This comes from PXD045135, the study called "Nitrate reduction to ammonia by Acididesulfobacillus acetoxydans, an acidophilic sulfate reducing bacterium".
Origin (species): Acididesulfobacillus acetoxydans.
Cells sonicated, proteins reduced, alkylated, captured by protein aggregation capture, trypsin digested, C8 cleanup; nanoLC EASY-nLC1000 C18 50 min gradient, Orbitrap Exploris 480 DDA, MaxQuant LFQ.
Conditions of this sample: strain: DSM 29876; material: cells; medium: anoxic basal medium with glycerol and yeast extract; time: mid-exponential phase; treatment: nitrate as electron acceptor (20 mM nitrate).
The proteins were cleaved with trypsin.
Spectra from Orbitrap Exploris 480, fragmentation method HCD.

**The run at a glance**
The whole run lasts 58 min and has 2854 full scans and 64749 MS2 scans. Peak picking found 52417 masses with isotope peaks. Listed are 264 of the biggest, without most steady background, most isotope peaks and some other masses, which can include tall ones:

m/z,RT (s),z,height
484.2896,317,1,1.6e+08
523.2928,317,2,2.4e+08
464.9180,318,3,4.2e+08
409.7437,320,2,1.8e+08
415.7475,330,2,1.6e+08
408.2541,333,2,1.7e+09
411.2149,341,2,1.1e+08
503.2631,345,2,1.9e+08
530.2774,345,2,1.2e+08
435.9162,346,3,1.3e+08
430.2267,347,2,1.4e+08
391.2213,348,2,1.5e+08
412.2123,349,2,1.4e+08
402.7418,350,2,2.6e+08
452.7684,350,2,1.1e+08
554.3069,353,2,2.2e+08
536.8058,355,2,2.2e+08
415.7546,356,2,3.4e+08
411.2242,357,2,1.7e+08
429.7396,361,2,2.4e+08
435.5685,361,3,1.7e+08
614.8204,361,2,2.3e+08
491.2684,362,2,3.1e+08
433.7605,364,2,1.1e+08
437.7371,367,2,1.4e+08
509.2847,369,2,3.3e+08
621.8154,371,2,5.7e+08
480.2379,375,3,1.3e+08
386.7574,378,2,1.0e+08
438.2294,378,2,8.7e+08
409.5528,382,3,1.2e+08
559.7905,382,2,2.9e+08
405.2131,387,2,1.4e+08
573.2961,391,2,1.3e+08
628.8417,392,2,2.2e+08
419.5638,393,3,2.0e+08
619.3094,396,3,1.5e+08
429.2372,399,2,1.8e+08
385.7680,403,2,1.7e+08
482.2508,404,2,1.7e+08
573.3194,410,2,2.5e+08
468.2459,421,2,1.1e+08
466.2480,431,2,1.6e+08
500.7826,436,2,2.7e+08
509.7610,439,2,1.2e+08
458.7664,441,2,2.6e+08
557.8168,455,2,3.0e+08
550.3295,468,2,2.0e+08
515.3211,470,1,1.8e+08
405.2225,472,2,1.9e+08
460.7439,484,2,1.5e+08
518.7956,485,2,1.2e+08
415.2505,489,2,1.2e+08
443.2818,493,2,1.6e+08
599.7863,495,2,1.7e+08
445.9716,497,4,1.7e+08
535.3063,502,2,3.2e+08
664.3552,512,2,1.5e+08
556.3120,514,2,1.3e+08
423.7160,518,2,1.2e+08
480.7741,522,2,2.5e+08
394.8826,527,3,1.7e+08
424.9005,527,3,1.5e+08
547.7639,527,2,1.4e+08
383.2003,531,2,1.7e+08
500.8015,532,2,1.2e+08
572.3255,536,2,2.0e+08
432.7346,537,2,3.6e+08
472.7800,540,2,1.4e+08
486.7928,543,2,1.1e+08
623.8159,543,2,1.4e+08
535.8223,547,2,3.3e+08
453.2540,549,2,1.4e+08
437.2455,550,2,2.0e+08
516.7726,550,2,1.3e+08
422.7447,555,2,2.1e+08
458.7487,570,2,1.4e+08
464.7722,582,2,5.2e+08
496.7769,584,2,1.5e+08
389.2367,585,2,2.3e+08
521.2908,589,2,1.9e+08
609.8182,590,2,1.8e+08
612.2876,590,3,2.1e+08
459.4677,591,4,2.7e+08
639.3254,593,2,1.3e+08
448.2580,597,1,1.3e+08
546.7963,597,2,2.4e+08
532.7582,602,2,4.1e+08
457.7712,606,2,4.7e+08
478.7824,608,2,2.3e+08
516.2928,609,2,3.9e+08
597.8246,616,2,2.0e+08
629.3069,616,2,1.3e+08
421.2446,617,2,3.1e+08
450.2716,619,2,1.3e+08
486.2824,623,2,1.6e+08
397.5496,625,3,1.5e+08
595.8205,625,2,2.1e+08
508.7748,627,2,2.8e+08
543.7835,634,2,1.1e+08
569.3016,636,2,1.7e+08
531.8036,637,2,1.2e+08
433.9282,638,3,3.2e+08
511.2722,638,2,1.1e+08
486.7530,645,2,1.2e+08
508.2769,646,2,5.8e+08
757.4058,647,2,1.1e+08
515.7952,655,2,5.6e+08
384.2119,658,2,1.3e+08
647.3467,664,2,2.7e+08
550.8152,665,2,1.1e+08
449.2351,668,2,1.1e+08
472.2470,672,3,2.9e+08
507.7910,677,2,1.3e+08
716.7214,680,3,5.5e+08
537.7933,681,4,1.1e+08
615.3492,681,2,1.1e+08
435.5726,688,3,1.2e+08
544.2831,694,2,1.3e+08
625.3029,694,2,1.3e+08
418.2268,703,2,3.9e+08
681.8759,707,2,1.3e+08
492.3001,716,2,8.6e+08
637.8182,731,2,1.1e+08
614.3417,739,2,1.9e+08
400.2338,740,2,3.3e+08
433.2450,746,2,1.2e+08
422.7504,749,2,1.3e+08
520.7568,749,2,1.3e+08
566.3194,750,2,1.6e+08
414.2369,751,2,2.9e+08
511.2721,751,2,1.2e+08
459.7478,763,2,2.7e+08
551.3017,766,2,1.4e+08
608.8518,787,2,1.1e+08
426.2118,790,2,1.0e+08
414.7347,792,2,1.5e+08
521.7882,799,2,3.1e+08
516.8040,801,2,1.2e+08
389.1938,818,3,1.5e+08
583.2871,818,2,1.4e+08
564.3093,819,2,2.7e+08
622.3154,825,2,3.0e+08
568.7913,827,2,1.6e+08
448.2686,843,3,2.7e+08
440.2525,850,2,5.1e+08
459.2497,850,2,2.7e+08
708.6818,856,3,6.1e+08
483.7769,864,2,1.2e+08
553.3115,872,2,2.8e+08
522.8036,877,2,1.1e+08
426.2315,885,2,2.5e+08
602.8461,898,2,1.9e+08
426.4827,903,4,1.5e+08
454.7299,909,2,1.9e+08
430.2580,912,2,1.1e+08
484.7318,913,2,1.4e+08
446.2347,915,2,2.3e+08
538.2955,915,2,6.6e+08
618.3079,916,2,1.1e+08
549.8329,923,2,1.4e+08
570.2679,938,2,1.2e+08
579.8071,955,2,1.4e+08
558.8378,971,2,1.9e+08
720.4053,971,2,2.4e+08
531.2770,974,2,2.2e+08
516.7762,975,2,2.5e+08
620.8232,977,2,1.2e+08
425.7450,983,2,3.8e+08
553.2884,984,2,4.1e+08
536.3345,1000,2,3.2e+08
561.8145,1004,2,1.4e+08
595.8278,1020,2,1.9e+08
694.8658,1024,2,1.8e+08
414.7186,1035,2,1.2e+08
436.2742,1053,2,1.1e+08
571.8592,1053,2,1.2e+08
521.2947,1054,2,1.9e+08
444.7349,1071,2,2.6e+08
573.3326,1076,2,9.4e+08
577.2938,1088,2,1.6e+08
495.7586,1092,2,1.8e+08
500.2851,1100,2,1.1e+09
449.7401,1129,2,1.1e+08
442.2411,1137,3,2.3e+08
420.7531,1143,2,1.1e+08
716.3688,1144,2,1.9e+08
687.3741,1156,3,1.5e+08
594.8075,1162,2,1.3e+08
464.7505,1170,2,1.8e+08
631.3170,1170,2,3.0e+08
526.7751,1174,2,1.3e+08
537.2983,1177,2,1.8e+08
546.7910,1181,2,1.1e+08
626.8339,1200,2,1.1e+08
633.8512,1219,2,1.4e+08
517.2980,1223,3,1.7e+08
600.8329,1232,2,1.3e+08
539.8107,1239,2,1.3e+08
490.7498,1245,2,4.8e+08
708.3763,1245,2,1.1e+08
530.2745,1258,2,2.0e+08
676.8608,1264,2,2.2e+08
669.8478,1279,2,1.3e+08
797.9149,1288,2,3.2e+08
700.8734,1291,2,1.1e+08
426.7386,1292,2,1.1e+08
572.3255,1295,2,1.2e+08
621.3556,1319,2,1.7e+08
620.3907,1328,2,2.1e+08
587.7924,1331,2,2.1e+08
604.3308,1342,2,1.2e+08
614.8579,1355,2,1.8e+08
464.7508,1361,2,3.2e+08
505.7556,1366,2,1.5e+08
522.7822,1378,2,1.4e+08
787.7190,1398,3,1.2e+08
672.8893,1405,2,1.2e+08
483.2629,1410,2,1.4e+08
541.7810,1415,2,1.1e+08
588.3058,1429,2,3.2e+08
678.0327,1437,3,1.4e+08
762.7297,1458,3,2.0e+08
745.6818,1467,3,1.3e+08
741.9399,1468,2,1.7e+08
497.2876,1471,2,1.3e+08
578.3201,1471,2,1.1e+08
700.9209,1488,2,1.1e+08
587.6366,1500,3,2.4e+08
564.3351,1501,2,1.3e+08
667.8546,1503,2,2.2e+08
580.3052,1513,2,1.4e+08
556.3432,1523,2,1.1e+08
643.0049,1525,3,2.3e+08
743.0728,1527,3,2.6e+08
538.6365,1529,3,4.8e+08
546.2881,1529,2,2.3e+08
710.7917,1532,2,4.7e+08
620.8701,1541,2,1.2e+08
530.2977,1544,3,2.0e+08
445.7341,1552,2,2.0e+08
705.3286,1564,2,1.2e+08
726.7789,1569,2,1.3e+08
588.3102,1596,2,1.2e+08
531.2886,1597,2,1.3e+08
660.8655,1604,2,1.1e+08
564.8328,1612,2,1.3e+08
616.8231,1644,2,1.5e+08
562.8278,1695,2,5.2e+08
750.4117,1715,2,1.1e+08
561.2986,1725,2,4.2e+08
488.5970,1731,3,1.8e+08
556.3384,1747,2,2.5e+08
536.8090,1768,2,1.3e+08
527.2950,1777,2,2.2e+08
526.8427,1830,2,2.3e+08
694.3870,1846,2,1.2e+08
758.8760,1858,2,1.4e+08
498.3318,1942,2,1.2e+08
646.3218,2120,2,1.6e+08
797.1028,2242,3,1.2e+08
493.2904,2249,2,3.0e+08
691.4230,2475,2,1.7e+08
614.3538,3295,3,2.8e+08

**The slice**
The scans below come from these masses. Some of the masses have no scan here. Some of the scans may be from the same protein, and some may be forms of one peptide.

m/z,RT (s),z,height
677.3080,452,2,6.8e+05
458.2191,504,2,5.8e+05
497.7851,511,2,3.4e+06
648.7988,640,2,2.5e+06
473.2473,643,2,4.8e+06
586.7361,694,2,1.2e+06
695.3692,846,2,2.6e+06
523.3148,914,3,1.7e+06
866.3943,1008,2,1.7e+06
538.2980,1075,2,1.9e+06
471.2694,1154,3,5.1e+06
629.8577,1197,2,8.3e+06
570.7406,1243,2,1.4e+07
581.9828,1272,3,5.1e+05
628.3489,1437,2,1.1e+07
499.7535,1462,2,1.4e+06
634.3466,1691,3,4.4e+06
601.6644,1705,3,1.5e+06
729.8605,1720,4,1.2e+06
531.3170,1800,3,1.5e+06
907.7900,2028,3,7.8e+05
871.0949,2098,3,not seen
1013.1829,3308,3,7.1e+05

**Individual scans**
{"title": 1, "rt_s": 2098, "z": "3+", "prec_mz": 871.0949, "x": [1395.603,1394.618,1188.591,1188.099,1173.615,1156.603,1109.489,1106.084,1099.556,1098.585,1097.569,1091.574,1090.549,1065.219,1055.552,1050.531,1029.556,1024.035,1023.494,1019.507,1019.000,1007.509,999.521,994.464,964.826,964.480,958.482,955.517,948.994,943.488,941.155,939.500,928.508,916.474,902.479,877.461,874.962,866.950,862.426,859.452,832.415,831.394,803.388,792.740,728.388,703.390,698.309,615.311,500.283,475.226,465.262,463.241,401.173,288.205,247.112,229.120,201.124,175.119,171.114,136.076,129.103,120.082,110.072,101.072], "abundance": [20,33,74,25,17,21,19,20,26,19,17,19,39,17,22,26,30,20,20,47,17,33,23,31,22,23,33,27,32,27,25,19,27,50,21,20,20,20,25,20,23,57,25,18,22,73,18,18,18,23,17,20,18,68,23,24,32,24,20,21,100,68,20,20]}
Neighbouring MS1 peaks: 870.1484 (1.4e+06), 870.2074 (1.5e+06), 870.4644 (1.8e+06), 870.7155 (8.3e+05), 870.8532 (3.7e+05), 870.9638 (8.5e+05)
Matched peaks: y1 at 175.119; y7 at 831.394; y8 at 994.464; y9 at 1109.489; y12 at 1394.618; b6 at 803.388; b7 at 916.474; b8 at 1029.556; y3-H2O at 401.173; b9-H2O at 1098.585; b9-NH3 at 1099.556; immonium F at 120.082; immonium Y at 136.076
Proposed peptide: RPESFWLISTPSTDYPSLDEDR
P(correct): 0.90
From: FAD dependent oxidoreductase (DEACI_2803, A0A8S0W4I1)

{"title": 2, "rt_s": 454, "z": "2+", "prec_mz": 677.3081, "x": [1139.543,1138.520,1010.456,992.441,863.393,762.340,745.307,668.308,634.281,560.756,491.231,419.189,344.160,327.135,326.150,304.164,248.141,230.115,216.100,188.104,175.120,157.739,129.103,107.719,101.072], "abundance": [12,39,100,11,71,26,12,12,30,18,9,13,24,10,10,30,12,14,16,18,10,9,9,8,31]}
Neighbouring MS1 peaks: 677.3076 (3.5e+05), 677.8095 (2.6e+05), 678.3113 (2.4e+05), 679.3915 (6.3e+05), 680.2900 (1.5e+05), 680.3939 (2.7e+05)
Matched peaks: y1 at 175.120; y2 at 304.164; y3 at 419.189; y5 at 634.281; y6 at 762.340; y7 at 863.393; y8 at 1010.456; y9 at 1138.520; b2 at 216.100; b3 at 344.160; b4 at 491.231; y8-H2O at 992.441; y9-H2O²⁺ at 560.756; b3-H2O at 326.150; b3-NH3 at 327.135; a2 at 188.104; parent-H2O²⁺ at 668.308; TQ internal at 230.115; immonium Q at 101.072
Proposed peptide: NTQFTQSQDER
P(correct): 0.99
From: HTH-type transcriptional regulator CysL (DEACI_0455, A0A8S0XAH7)

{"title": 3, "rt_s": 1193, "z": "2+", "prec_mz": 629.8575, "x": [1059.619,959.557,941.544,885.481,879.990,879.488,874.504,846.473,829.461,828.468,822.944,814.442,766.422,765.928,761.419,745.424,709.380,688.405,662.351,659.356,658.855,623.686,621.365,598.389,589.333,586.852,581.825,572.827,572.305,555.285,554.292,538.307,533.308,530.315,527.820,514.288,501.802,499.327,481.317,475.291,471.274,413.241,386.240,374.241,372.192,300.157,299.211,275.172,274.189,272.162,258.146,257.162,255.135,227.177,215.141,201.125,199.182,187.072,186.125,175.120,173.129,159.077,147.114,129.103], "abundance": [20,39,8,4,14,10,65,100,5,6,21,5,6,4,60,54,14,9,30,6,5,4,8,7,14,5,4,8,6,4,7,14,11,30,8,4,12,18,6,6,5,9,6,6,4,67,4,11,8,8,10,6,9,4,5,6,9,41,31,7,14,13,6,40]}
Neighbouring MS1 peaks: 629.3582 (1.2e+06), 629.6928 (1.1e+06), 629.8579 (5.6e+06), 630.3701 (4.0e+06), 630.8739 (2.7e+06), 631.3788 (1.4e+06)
Matched peaks: y1 at 147.114; y2 at 275.172; y3 at 374.241; y4 at 475.291; y5 at 589.333; y6 at 688.405; y7 at 745.424; y8 at 846.473; y9 at 959.557; b2 at 187.072; b3 at 300.157; b4 at 413.241; b5 at 514.288; y1-H2O at 129.103; y2-H2O at 257.162; y2-NH3 at 258.146; y5-NH3 at 572.305; y8-H2O at 828.468; y9-H2O at 941.544; y9-H2O²⁺ at 471.274; y10-H2O²⁺ at 527.820; a2 at 159.077; a3 at 272.162; LL-CO internal at 199.182; LT internal at 215.141; LL internal at 227.177; TGVN internal at 372.192
Proposed peptide: DALLTGVNTVQK
P(correct): 0.99
From: Beta sliding clamp (DEACI_0452, A0A8S0VVM9)
Probably co-isolated: SLGKLVETTVGR/2 at m/z 630.37, with y1 at 175.120; b2 at 201.125; b4 at 386.240; b5 at 499.327; y5 at 533.308; y6 at 662.351; y7 at 761.419; y8 at 874.504; y10 at 1059.619

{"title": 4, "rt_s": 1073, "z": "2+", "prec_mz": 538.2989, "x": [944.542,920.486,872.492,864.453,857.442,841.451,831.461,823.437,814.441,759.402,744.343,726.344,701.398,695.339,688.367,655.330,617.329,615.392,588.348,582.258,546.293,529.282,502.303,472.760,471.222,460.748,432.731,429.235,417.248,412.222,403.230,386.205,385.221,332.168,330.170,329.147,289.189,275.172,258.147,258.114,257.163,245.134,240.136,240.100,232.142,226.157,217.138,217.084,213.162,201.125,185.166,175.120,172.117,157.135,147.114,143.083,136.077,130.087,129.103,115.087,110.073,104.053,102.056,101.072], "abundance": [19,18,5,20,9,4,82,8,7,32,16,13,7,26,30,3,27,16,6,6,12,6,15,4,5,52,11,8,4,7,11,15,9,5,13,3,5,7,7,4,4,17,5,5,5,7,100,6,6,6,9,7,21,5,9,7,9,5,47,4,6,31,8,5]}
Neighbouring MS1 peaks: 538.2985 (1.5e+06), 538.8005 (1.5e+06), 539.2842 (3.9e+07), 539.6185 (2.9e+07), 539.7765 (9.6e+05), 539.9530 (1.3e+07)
Matched peaks: y1 at 147.114; y2 at 275.172; y3 at 403.230; y4 at 502.303; y5 at 615.392; y7 at 831.461; y8 at 944.542; b2 at 245.134; b3 at 332.168; y1-H2O at 129.103; y1-NH3 at 130.087; y2-H2O at 257.163; y2-NH3 at 258.147; y3-H2O at 385.221; y3-NH3 at 386.205; y7-NH3 at 814.441; a2 at 217.138; parent-H2O²⁺ at 529.282; LSE internal at 330.170; SELV internal at 429.235; immonium Q at 101.072; immonium E at 102.056; immonium M at 104.053
Proposed peptide: MLSELVQQK
P(correct): 0.99
From: Uncharacterized protein (DEACI_0772, A0A8S0WEH3)
Probably co-isolated: EKAQESALAAAEQAAK/3 at m/z 539.28, with y3 at 289.189; y4 at 417.248; y5 at 546.293; y6 at 617.329; y7 at 688.367; y8 at 759.402; b8 at 857.442; y9 at 872.492

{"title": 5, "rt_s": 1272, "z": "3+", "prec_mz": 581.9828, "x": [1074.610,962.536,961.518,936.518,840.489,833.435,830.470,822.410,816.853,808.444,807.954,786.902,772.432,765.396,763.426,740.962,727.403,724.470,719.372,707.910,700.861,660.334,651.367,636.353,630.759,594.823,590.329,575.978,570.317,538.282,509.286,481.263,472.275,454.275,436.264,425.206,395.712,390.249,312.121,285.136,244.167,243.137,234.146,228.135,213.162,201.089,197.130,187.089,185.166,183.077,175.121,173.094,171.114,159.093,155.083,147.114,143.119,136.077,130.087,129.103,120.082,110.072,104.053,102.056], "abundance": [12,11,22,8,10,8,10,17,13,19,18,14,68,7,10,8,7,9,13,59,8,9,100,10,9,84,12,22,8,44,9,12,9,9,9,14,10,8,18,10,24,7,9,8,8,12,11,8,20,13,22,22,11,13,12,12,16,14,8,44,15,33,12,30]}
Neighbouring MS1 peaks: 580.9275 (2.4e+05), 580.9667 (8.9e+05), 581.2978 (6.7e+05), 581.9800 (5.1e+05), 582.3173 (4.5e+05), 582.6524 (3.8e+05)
Matched peaks: y1 at 175.121; y3 at 390.249; y5 at 590.329; y6 at 719.372; y7²⁺ at 395.712; y9²⁺ at 538.282; y10²⁺ at 594.823; y11²⁺ at 651.367; y12²⁺ at 707.910; y12³⁺ at 472.275; y13²⁺ at 772.432; y14²⁺ at 807.954; b2 at 201.089; y13-H2O²⁺ at 763.426; b2-H2O at 183.077; b3-H2O at 312.121; b4-H2O at 425.206; b8-H2O at 936.518; a1 at 102.056; a2 at 173.094; parent-H2O³⁺ at 575.978; EL internal at 243.137
Proposed peptide: EAELIIREAEAESKR
P(correct): 0.99
From: DivIVA family (DEACI_0171, A0A8S0X6X7)

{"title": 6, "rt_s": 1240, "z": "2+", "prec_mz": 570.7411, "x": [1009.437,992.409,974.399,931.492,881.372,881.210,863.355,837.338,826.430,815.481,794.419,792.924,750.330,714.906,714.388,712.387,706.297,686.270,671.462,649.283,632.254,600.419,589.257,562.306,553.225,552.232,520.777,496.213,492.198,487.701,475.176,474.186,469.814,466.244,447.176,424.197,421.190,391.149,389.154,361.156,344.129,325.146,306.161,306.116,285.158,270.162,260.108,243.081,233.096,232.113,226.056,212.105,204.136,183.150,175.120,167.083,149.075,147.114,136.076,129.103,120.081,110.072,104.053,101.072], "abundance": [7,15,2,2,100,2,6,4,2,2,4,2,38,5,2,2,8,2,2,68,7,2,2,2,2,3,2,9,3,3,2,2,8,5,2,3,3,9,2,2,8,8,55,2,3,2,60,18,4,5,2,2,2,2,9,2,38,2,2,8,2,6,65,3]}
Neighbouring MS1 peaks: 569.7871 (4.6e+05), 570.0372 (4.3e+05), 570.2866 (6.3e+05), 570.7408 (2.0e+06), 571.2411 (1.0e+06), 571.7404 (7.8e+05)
Matched peaks: y1 at 175.120; y2 at 306.161; y3 at 421.190; y4 at 552.232; y5 at 649.283; y5²⁺ at 325.146; y6 at 750.330; y7 at 881.372; y8 at 1009.437; b2 at 260.108; b3 at 391.149; b4 at 492.198; b5 at 589.257; y5-NH3 at 632.254; y7-H2O at 863.355; y8-NH3 at 992.409; y8-H2O²⁺ at 496.213; b2-NH3 at 243.081; b4-H2O at 474.186; b4-NH3 at 475.176; a2 at 232.113; MT internal at 233.096; PMD internal at 344.129; QMT internal at 361.156; immonium Q at 101.072; immonium M at 104.053
Proposed peptide: MQMTPMDMR
P(correct): 0.99
From: DivIVA family (DEACI_0171, A0A8S0X6X7)

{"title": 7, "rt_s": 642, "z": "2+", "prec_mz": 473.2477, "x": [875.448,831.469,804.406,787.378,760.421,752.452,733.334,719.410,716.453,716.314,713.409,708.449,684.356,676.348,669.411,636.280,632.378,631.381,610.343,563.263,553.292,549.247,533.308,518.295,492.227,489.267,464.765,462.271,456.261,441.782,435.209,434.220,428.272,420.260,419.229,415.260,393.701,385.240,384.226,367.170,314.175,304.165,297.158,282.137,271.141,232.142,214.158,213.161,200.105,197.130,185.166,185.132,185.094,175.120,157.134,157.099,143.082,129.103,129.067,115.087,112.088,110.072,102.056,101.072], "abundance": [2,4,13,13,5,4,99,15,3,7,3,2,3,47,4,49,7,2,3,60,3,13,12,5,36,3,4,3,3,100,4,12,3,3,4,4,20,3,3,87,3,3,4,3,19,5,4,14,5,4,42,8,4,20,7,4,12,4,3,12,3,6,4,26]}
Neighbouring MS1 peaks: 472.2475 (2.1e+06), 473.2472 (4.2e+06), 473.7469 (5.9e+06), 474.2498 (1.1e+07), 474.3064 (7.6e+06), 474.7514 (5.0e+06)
Matched peaks: y1 at 175.120; y3 at 434.220; y4 at 549.247; y5 at 636.280; y6 at 733.334; y6²⁺ at 367.170; b2 at 213.161; a2 at 185.166; immonium Q at 101.072; immonium R-NH3 at 112.088
Proposed peptide: VLPSDQMR
P(correct): 0.99
From: Beta sliding clamp (DEACI_0452, A0A8S0VVM9)
Probably co-isolated: LAEIVGQSK/2 at m/z 472.78, with b3 at 314.175; y4 at 419.229; y5 at 518.295; y6 at 631.381; y7 at 760.421

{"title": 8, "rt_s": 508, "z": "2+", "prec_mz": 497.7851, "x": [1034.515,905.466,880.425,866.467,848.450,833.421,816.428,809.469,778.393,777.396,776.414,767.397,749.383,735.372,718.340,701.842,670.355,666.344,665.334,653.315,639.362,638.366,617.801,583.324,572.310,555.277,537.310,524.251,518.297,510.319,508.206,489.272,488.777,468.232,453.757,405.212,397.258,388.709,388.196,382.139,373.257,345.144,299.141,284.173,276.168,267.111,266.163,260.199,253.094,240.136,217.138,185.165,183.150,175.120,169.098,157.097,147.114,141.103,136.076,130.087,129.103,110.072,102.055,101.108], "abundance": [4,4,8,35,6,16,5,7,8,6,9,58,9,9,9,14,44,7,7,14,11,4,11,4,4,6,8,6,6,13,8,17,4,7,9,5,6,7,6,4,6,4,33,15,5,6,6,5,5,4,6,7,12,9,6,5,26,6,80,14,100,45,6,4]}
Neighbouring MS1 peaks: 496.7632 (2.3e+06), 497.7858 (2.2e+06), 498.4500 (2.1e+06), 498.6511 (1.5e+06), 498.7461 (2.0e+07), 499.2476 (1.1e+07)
Matched peaks: y1 at 147.114; y2 at 260.199; y4 at 537.310; y5 at 666.344; y6 at 767.397; y7 at 866.467; b5 at 572.310; b6 at 735.372; b7 at 848.450; y1-H2O at 129.103; y1-NH3 at 130.087; y6-H2O at 749.383; b5-NH3 at 555.277; b6-NH3 at 718.340; a1 at 101.108; parent-H2O²⁺ at 488.777; parent-NH3²⁺ at 489.272; TEN internal at 345.144; TENY internal at 508.206; immonium E at 102.055; immonium Y at 136.076
Proposed peptide: KVTENYLK
P(correct): 0.99
From: HTH-type transcriptional regulator CysL (DEACI_0455, A0A8S0XAH7)
Probably co-isolated: VLKDHEPEHPAAEEEHEHVVR/5 at m/z 498.25, with y1 at 175.120; y3 at 373.257; y4 at 510.319; y5 at 639.362; y7 at 905.466

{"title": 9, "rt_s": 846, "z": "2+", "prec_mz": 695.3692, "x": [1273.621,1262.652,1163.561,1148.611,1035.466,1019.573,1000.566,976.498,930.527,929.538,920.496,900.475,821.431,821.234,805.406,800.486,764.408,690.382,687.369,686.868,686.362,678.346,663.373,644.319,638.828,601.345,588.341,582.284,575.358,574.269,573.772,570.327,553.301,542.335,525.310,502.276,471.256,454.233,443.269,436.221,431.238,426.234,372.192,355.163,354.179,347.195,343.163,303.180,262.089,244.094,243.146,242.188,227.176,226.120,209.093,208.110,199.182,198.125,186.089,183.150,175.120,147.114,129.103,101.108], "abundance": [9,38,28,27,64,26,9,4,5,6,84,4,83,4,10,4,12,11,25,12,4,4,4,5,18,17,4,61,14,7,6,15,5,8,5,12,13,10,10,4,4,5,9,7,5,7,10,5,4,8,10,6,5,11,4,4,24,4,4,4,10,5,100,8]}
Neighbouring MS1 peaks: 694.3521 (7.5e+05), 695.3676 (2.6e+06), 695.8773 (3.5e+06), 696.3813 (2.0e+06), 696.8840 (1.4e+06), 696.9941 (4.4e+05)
Matched peaks: y1 at 175.120; y5 at 575.358; y6 at 690.382; y7 at 805.406; y9 at 1035.466; y10 at 1163.561; y10²⁺ at 582.284; y11²⁺ at 638.828; b2 at 227.176; y10-NH3²⁺ at 573.772; a2 at 199.182; parent-H2O²⁺ at 686.362; immonium K at 101.108; y10-NH3²⁺ isotope at 574.269
Proposed peptide: LLKDDDDSITVR
P(correct): 0.99
From: Beta sliding clamp (DEACI_0452, A0A8S0VVM9)
Probably co-isolated: KNEVVGYVAQAGR/2 at m/z 695.88, with b2 at 243.146; y3 at 303.180; b3 at 372.192; y4 at 431.238; b4 at 471.256; y5 at 502.276; b5 at 570.327; y6 at 601.345; y7 at 764.408; y8 at 821.431; y9 at 920.496; y10 at 1019.573; y11 at 1148.611; y12 at 1262.652

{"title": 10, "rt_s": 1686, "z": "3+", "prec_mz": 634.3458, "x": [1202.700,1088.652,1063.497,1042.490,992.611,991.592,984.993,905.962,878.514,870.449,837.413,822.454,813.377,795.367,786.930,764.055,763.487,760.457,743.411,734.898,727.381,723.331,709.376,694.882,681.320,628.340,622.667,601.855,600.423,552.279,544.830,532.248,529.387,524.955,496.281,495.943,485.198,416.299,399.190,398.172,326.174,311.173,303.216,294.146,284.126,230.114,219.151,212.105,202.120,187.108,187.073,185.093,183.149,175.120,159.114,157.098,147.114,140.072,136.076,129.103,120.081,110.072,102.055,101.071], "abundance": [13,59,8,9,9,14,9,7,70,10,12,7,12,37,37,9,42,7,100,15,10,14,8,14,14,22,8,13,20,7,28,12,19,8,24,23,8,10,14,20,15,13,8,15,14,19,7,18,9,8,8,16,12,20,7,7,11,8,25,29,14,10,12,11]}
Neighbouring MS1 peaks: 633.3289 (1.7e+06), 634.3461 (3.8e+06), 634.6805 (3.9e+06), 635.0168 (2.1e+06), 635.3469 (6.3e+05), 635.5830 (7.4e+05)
Matched peaks: y1 at 175.120; y2 at 303.216; y3 at 416.299; y4 at 529.387; y5 at 600.423; y6 at 763.487; y7 at 878.514; y8 at 991.592; y9 at 1088.652; y9²⁺ at 544.830; y10 at 1202.700; y10²⁺ at 601.855; y12²⁺ at 694.882; y13²⁺ at 743.411; y14²⁺ at 786.930; y14³⁺ at 524.955; b2 at 230.114; b8 at 813.377; y13-NH3²⁺ at 734.898; b2-H2O at 212.105; b3-H2O at 311.173; b4-NH3 at 399.190; b6-H2O at 552.279; b7-H2O at 681.320; b8-H2O at 795.367; a1 at 101.071; a2 at 202.120; parent-H2O³⁺ at 628.340; SP-CO internal at 157.098; VS-CO internal at 159.114; SP internal at 185.093; GE internal at 187.073; VS internal at 187.108; PGE internal at 284.126; PLD internal at 326.174; PGEN internal at 398.172; immonium E at 102.055; immonium Y at 136.076
Proposed peptide: QTVSPGENPLDYALLKR
P(correct): 0.99
From: Peptidase M42, domain 2 (DEACI_2553, A0A8S0VXG9)

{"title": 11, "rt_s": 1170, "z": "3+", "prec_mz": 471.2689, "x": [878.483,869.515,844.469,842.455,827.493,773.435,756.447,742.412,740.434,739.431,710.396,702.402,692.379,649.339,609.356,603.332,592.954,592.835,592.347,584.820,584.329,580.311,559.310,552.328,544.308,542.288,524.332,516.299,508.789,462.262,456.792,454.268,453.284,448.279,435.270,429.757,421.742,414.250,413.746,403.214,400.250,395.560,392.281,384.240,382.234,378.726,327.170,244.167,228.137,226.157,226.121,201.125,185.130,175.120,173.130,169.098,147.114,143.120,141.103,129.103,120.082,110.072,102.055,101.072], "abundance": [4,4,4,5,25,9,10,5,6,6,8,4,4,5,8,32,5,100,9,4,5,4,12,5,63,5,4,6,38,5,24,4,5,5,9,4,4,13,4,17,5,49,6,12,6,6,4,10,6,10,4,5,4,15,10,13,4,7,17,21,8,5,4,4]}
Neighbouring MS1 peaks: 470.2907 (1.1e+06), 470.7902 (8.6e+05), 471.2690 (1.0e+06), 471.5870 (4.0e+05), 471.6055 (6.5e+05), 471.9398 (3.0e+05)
Matched peaks: y1 at 175.120; y3 at 462.262; y7²⁺ at 429.757; y9²⁺ at 508.789; y10²⁺ at 544.308; y11²⁺ at 592.835; y11³⁺ at 395.560; b3 at 228.137; y4-NH3 at 542.288; y6-NH3 at 742.412; PAG internal at 226.121; PAGT internal at 327.170
Proposed peptide: GGIPAGTVSIPMRR
P(correct): 0.99
From: Peptidase M42, domain 2 (DEACI_2553, A0A8S0VXG9)

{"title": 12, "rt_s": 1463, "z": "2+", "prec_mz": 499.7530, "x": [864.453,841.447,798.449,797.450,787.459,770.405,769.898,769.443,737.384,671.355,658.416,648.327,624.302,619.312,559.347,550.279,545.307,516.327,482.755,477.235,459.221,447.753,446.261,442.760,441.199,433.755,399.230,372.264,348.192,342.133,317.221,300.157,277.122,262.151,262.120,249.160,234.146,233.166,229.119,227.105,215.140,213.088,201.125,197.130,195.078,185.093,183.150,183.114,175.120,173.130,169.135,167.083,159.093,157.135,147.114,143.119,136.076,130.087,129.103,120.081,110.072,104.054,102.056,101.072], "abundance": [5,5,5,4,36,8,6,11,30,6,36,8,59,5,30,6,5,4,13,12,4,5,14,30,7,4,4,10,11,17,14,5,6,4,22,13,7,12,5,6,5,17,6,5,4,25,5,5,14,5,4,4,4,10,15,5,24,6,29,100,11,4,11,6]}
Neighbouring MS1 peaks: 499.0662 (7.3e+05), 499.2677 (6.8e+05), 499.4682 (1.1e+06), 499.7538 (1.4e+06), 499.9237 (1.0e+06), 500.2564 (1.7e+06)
Matched peaks: y1 at 147.114; y2 at 234.146; y3 at 348.192; y4 at 477.235; y5 at 624.302; y6 at 737.384; b3 at 262.120; y1-H2O at 129.103; y1-NH3 at 130.087; y4-H2O at 459.221; immonium E at 102.056; immonium F at 120.081
Proposed peptide: GGFLFENSK
P(correct): 0.99
From: FAD dependent oxidoreductase (DEACI_2803, A0A8S0W4I1)

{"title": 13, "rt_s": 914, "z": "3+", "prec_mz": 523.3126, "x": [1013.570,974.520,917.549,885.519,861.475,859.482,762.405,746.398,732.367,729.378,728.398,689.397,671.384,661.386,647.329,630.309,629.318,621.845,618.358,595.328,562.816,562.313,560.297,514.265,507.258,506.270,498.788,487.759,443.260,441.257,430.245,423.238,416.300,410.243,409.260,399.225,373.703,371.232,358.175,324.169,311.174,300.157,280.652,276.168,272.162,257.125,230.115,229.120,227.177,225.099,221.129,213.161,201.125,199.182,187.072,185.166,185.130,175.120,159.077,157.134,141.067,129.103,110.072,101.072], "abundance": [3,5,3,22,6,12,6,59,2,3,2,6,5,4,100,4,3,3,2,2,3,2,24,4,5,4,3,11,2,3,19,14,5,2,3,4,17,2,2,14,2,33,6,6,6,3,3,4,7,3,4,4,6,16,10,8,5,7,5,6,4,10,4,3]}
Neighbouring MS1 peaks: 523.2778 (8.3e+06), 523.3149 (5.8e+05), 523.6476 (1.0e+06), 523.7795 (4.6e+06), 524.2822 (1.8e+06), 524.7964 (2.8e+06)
Matched peaks: y3 at 416.300; y5 at 618.358; y6 at 689.397; y8 at 885.519; y8²⁺ at 443.260; y9 at 1013.570; y11²⁺ at 621.845; y12²⁺ at 671.384; b2 at 227.177; y1-H2O at 129.103; y10-H2O²⁺ at 562.313; y10-NH3²⁺ at 562.816; a2 at 199.182; immonium Q at 101.072
Proposed peptide: LIVTQQPVASDIRK
P(correct): 0.90
From: Phosphate-specific transport system accessory protein PhoU (DEACI_0986, A0A8S0WM61)
Probably co-isolated: ADIVSHFTR/2 at m/z 523.28, with y1 at 175.120; b2 at 187.072; y2 at 276.168; b3 at 300.157; b4 at 399.225; y3 at 423.238; y4 at 560.297; y5 at 647.329; y6 at 746.398; y7 at 859.482

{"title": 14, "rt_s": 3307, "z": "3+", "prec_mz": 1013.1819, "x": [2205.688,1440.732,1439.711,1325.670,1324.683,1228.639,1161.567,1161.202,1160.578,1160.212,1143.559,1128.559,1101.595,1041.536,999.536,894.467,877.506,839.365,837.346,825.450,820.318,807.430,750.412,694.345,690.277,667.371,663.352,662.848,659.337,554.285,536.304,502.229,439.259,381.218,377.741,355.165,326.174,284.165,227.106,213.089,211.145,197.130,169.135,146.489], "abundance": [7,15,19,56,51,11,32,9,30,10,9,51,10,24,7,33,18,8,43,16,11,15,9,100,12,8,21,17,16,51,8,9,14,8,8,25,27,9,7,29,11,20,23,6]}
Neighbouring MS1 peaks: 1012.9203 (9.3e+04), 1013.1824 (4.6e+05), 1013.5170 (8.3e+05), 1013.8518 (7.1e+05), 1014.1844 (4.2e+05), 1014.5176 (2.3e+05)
Matched peaks: y3 at 381.218; y6 at 694.345; y7 at 807.430; y8 at 894.467; y9 at 1041.536; y10 at 1128.559; y12 at 1324.683; y12²⁺ at 662.848; y13 at 1439.711; b6 at 690.277; b7 at 837.346; b10 at 1160.578; b7-NH3 at 820.318; b10-NH3 at 1143.559; PV-CO internal at 169.135; PV internal at 197.130; PL internal at 211.145; DP internal at 213.089; PE internal at 227.106; PVS internal at 284.165; LPD internal at 326.174; PEQ internal at 355.165; LLPD internal at 439.259; PDLLD internal at 554.285; y12²⁺ isotope at 663.352
Proposed peptide: GYDPEQFPLLPDLLDPVSFSLPSESFK
P(correct): 0.90
From: Beta sliding clamp (DEACI_0452, A0A8S0VVM9)

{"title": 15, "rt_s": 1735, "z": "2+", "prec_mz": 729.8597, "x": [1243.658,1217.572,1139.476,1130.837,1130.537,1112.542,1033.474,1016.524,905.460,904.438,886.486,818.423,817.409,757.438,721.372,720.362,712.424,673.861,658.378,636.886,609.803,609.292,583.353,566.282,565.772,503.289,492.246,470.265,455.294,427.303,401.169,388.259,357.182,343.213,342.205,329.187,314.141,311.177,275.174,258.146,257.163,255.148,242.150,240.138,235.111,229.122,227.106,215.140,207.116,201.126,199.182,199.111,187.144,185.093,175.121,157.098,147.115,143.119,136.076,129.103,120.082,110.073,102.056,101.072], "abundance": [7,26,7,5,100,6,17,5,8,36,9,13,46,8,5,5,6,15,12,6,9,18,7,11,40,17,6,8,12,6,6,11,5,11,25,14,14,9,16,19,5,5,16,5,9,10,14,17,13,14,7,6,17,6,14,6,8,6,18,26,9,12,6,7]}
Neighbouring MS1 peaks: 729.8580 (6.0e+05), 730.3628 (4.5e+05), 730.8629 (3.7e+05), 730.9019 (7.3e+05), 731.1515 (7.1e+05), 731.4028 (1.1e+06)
Matched peaks: y1 at 175.121; y3 at 492.246; y5 at 720.362; y6 at 817.409; y7 at 904.438; y8 at 1033.474; y9 at 1130.537; y9²⁺ at 565.772; y10 at 1217.572; y10²⁺ at 609.292; b3 at 242.150; b4 at 329.187; y9-H2O at 1112.542; b4-H2O at 311.177; a2 at 101.072; SP-CO internal at 157.098; SP internal at 185.093; PE-CO internal at 199.111; IS internal at 201.126; PE internal at 227.106; VE internal at 229.122; GIS-H2O internal at 240.138; GIS internal at 258.146; SPES internal at 401.169; immonium E at 102.056
Proposed peptide: AGISPESPVEMWR
P(correct): 0.99
From: Catalytic LigB subunit of aromatic ring-opening dioxygenase (DEACI_1292, A0A8S0W7D9)

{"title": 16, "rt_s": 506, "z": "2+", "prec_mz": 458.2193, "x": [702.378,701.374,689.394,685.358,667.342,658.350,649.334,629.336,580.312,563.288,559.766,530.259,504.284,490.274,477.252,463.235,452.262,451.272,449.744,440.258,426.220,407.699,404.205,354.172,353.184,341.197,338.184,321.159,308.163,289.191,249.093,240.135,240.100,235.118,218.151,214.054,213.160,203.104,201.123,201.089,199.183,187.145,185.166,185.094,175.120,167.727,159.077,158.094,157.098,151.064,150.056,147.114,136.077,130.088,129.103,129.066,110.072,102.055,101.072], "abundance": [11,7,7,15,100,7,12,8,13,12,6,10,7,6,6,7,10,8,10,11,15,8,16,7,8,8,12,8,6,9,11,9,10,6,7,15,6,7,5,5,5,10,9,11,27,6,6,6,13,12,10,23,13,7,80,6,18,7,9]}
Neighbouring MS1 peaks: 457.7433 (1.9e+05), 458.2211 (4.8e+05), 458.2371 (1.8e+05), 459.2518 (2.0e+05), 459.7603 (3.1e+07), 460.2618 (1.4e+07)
Matched peaks: y1 at 175.120; y2 at 338.184; y3 at 451.272; y4 at 580.312; y5 at 667.342; y6²⁺ at 407.699; b2 at 249.093; y1-NH3 at 158.094; y2-NH3 at 321.159; y4-NH3 at 563.288; y5-H2O at 649.334; b2-CH4SO at 185.094; parent-CH4SO²⁺ at 426.220; immonium E at 102.055; immonium Y at 136.077
Proposed peptide: TM(ox)SEIYR
P(correct): 0.99
From: Beta sliding clamp (DEACI_0452, A0A8S0VVM9)

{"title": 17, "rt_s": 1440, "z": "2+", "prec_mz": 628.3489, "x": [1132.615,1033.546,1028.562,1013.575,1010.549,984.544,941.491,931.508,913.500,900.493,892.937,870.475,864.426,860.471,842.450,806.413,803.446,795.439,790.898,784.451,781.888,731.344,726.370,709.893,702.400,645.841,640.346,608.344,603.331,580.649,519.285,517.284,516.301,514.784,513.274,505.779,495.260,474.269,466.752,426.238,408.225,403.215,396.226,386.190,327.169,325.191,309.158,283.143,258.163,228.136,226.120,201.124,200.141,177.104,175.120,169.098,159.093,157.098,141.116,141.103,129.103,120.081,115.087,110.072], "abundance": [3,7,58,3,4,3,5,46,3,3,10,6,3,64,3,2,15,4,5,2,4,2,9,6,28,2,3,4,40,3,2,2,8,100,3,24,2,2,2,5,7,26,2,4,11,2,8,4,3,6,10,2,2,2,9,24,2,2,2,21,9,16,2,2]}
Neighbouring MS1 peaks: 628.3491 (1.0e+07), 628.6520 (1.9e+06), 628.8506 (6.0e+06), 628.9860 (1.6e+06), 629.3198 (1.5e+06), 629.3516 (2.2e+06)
Compared with scan 11, the neutral mass is about 156.10 Da lighter. Recurring here: that scan's b3 and y1. Shifted by that mass, divided by the ion's charge: that scan's y11²⁺ to 514.784 (y10²⁺ here).
Matched peaks: y1 at 175.120; y3 at 403.215; y4 at 516.301; y5 at 603.331; y6 at 702.400; y7 at 803.446; y8 at 860.471; y9 at 931.508; y10 at 1028.562; y10²⁺ at 514.784; b3 at 228.136; b4 at 325.191; b5 at 396.226; y3-NH3 at 386.190; y9-H2O at 913.500; y10-H2O at 1010.549; y10-H2O²⁺ at 505.779; a3 at 200.141; PA-CO internal at 141.103; PA internal at 169.098; TV internal at 201.124; PAG internal at 226.120; PAGT internal at 327.169; PAGTV internal at 426.238
Proposed peptide: GGIPAGTVSIPMR
P(correct): 0.99
From: Peptidase M42, domain 2 (DEACI_2553, A0A8S0VXG9)

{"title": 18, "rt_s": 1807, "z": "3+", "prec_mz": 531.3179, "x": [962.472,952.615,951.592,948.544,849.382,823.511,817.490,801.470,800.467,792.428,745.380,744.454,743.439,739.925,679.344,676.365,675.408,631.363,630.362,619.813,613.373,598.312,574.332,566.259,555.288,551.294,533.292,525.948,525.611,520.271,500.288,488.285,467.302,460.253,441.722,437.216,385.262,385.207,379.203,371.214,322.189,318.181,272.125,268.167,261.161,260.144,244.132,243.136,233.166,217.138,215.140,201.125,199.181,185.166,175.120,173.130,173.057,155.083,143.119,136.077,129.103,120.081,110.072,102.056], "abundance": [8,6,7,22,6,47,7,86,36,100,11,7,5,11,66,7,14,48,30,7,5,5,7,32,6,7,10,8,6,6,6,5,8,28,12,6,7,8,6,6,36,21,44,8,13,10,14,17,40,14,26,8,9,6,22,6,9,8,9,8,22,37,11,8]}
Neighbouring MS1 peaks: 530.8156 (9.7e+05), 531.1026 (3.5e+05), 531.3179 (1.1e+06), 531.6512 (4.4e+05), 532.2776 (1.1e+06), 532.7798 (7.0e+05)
Matched peaks: y1 at 175.120; y3 at 385.262; y4 at 500.288; y5 at 613.373; y7 at 823.511; y12²⁺ at 675.408; y13²⁺ at 739.925; b2 at 243.136; y8-H2O²⁺ at 467.302; b4-H2O at 379.203; a2 at 215.140; immonium E at 102.056
Proposed peptide: IEGPLMKPLIDIPR
P(correct): 0.99
From: Phosphate-specific transport system accessory protein PhoU (DEACI_0986, A0A8S0WM61)
Probably co-isolated: DGVLLEDFR/2 at m/z 532.28, with b2 at 173.057; b3 at 272.125; y2 at 322.189; y3 at 437.216; y4 at 566.259; y5 at 679.344; y6 at 792.428

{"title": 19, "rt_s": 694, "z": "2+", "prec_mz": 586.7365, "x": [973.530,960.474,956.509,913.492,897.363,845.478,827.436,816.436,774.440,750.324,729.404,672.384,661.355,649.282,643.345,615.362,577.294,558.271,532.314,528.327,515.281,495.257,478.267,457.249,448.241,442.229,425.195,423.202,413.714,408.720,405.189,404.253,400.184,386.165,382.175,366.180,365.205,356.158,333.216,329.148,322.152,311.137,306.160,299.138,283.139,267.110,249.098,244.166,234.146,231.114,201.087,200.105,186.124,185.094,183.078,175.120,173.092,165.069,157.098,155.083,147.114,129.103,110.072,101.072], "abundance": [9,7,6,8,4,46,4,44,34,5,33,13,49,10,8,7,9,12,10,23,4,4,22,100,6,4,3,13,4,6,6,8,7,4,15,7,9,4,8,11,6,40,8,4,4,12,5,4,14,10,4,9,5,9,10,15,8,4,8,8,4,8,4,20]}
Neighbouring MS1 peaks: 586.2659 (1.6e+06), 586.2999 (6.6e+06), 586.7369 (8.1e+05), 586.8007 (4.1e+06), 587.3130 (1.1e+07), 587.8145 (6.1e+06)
Against scan 6, the neutral mass is about 31.99 Da heavier. Shared peaks include that scan's y1, y2, y5 and y6.
Matched peaks: y1 at 175.120; y2 at 306.160; y5 at 649.282; y6 at 750.324; y7 at 897.363; immonium Q at 101.072
Proposed peptide: M(ox)QM(ox)TPMDMR
P(correct): 0.90
From: DivIVA family (DEACI_0171, A0A8S0X6X7)
Probably co-isolated: EAQAIEQAVSK/2 at m/z 587.31, with y1 at 147.114; b2 at 201.087; y2 at 234.146; b3 at 329.148; y3 at 333.216; b4 at 400.184; y4 at 404.253; y5 at 532.314; y6 at 661.355; y7 at 774.440; y8 at 845.478; y9 at 973.530

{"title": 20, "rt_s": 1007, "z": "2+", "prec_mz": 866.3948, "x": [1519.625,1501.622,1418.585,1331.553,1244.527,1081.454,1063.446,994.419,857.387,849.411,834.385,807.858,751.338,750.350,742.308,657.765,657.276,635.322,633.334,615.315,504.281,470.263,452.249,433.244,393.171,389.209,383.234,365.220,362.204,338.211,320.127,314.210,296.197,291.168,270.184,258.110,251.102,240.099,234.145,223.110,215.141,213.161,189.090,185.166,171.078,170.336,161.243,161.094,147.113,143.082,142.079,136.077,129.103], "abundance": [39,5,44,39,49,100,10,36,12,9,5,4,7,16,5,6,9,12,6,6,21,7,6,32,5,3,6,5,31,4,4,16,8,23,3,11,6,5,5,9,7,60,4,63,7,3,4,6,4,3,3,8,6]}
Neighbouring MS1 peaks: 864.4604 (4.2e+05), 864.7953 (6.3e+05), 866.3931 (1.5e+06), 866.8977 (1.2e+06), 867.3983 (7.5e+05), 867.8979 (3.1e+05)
Matched peaks: y1 at 147.113; y2 at 234.145; y3 at 291.168; y4 at 362.204; y5 at 433.244; y6 at 504.281; y7 at 635.322; y8 at 750.350; y10 at 994.419; y11 at 1081.454; y12 at 1244.527; y13 at 1331.553; y14 at 1418.585; y15 at 1519.625; b2 at 213.161; b3 at 314.210; y1-H2O at 129.103; y11-H2O at 1063.446; y13-H2O²⁺ at 657.276; y13-NH3²⁺ at 657.765; y15-H2O at 1501.622; y16-H2O²⁺ at 807.858; b3-H2O at 296.197; b4-H2O at 383.234; b5-H2O at 470.263; b6-H2O at 633.334; b8-H2O at 849.411; a2 at 185.166; parent-H2O²⁺ at 857.387; AA internal at 143.082; TS-CO internal at 161.094; TS-H2O internal at 171.078; TS internal at 189.090; LT internal at 215.141; SY-CO internal at 223.110; SY internal at 251.102; LTSS internal at 389.209; immonium Y at 136.077
Proposed peptide: VLTSSYSEDDMAAAGSK
P(correct): 0.99
From: HTH-type transcriptional regulator CysL (DEACI_0455, A0A8S0XAH7)

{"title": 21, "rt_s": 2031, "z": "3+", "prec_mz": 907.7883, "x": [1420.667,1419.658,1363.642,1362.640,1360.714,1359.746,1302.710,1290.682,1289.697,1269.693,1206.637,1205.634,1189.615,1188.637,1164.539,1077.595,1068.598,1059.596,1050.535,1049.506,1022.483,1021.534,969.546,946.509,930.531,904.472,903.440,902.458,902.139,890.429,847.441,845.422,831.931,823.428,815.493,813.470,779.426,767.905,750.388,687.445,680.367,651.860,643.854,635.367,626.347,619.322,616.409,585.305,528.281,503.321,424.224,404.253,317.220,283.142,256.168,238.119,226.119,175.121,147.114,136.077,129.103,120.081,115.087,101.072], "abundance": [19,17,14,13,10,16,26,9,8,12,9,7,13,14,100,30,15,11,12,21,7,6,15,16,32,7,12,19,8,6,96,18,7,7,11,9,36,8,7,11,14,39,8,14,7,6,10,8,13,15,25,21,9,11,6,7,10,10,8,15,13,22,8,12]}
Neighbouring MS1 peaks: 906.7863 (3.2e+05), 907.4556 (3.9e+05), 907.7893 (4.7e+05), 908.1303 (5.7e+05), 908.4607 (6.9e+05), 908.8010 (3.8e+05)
Matched peaks: y1 at 147.114; y3 at 317.220; y4 at 404.253; y5 at 503.321; y6 at 616.409; y7 at 687.445; y8 at 815.493; y9 at 930.531; y10 at 1077.595; y12 at 1302.710; y12²⁺ at 651.860; y13 at 1359.746; y13²⁺ at 680.367; y15²⁺ at 779.426; b4 at 528.281; b5 at 585.305; b7 at 845.422; b9 at 1049.506; b10 at 1164.539; b12 at 1362.640; b13 at 1419.658; y1-H2O at 129.103; y10-H2O at 1059.596; y11-NH3 at 1188.637; PQ internal at 226.119; GPQ internal at 283.142; immonium Q at 101.072; immonium F at 120.081; immonium Y at 136.077; b12 isotope at 1363.642; b13 isotope at 1420.667
Proposed peptide: LREEGPYGFDPTGPQFDQAIVSGLK
P(correct): 0.90
From: Catalytic LigB subunit of aromatic ring-opening dioxygenase (DEACI_1292, A0A8S0W7D9)
Probably co-isolated: EIARPFVGVVNSYTELVPGHMHLR/3 at m/z 907.82, with y1 at 175.121; y6 at 750.388; b7 at 813.470; y7 at 847.441; y8 at 946.509

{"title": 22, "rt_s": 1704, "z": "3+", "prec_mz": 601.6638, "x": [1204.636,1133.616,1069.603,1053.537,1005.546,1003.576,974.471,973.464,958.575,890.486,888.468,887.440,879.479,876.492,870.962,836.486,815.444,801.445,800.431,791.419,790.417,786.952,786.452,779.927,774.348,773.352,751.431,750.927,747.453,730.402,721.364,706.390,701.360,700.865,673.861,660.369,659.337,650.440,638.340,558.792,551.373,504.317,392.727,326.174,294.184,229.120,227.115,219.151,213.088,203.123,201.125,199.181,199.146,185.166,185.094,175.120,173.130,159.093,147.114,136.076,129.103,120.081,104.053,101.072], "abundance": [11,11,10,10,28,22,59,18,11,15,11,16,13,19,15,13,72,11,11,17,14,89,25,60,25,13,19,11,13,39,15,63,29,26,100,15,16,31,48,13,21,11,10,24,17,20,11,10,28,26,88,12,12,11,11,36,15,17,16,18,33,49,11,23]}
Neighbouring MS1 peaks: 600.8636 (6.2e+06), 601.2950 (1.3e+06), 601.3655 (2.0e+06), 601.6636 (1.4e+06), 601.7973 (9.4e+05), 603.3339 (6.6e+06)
Matched peaks: y1 at 147.114; y2 at 294.184; y4 at 504.317; y6 at 747.453; y7 at 876.492; y8 at 1005.546; y9 at 1133.616; y10 at 1204.636; y11²⁺ at 638.340; y12²⁺ at 673.861; y13²⁺ at 730.402; y14²⁺ at 786.952; y1-H2O at 129.103; y9-NH3²⁺ at 558.792; b2-H2O at 213.088; b3-H2O at 326.174; immonium Q at 101.072; immonium F at 120.081
Proposed peptide: ETLIAAAQEESRPIFK
P(correct): 0.99
From: Beta sliding clamp (DEACI_0452, A0A8S0VVM9)
Probably co-isolated: AIRPLVQAFGERPQALSEVGLR/4 at m/z 602.60, with y1 at 175.120; b5 at 551.373; b6 at 650.440; y6 at 660.369; y10 at 1069.603

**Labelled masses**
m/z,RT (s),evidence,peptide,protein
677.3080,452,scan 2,NTQFTQSQDER,HTH-type transcriptional regulator CysL (A0A8S0XAH7)
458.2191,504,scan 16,TM(ox)SEIYR,Beta sliding clamp (A0A8S0VVM9)
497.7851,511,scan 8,KVTENYLK,HTH-type transcriptional regulator CysL (A0A8S0XAH7)
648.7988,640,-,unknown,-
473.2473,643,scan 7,VLPSDQMR,Beta sliding clamp (A0A8S0VVM9)
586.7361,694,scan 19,M(ox)QM(ox)TPMDMR,DivIVA family (A0A8S0X6X7)
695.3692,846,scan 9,LLKDDDDSITVR,Beta sliding clamp (A0A8S0VVM9)
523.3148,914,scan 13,LIVTQQPVASDIRK,Phosphate-specific transport system accessory protein PhoU (A0A8S0WM61)
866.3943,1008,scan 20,VLTSSYSEDDMAAAGSK,HTH-type transcriptional regulator CysL (A0A8S0XAH7)
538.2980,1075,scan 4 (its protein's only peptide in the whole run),MLSELVQQK,Uncharacterized protein (A0A8S0WEH3) (rests on one peptide)
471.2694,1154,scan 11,GGIPAGTVSIPMRR,"Peptidase M42, domain 2 (A0A8S0VXG9)"
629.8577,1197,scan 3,DALLTGVNTVQK,Beta sliding clamp (A0A8S0VVM9)
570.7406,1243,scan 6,MQMTPMDMR,DivIVA family (A0A8S0X6X7)
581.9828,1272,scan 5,EAELIIREAEAESKR,DivIVA family (A0A8S0X6X7)
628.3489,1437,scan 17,GGIPAGTVSIPMR,"Peptidase M42, domain 2 (A0A8S0VXG9)"
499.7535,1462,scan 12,GGFLFENSK,FAD dependent oxidoreductase (A0A8S0W4I1)
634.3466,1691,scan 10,QTVSPGENPLDYALLKR,"Peptidase M42, domain 2 (A0A8S0VXG9)"
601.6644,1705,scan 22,ETLIAAAQEESRPIFK,Beta sliding clamp (A0A8S0VVM9)
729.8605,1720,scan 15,AGISPESPVEMWR,Catalytic LigB subunit of aromatic ring-opening dioxygenase (A0A8S0W7D9)
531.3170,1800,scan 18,IEGPLMKPLIDIPR,Phosphate-specific transport system accessory protein PhoU (A0A8S0WM61)
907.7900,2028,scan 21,LREEGPYGFDPTGPQFDQAIVSGLK,Catalytic LigB subunit of aromatic ring-opening dioxygenase (A0A8S0W7D9)
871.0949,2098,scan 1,RPESFWLISTPSTDYPSLDEDR,FAD dependent oxidoreductase (A0A8S0W4I1)
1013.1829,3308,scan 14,GYDPEQFPLLPDLLDPVSFSLPSESFK,Beta sliding clamp (A0A8S0VVM9)

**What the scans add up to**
- Scans 1 and 12: 2 peptides of FAD dependent oxidoreductase (DEACI_2803, A0A8S0W4I1). These scans cover residues 14-35 and 202-210 of its 520 residues.
- Scans 2, 8 and 20: 3 peptides of HTH-type transcriptional regulator CysL (DEACI_0455, A0A8S0XAH7). These scans cover residues 203-210, 280-290 and 305-321 of its 327 residues.
- Scans 3, 7, 9, 14, 16 and 22: 6 peptides of Beta sliding clamp (DEACI_0452, A0A8S0VVM9). These scans cover residues 8-19, 108-134, 139-154, 198-216 and 331-338 of its 368 residues.
- Scans 5, 6 and 19: 2 peptides of DivIVA family (DEACI_0171, A0A8S0X6X7). These scans cover residues 1-9 and 88-102 of its 153 residues.
- Scans 10, 11 and 17: 3 peptides of Peptidase M42, domain 2 (DEACI_2553, A0A8S0VXG9). These scans cover residues 6-22 and 300-313 of its 343 residues.
- Scans 13 and 18: 2 peptides of Phosphate-specific transport system accessory protein PhoU (DEACI_0986, A0A8S0WM61). These scans cover residues 66-79 and 107-120 of its 215 residues.
- Scans 15 and 21: 2 peptides of Catalytic LigB subunit of aromatic ring-opening dioxygenase (DEACI_1292, A0A8S0W7D9). These scans cover residues 174-198 and 403-415 of its 423 residues.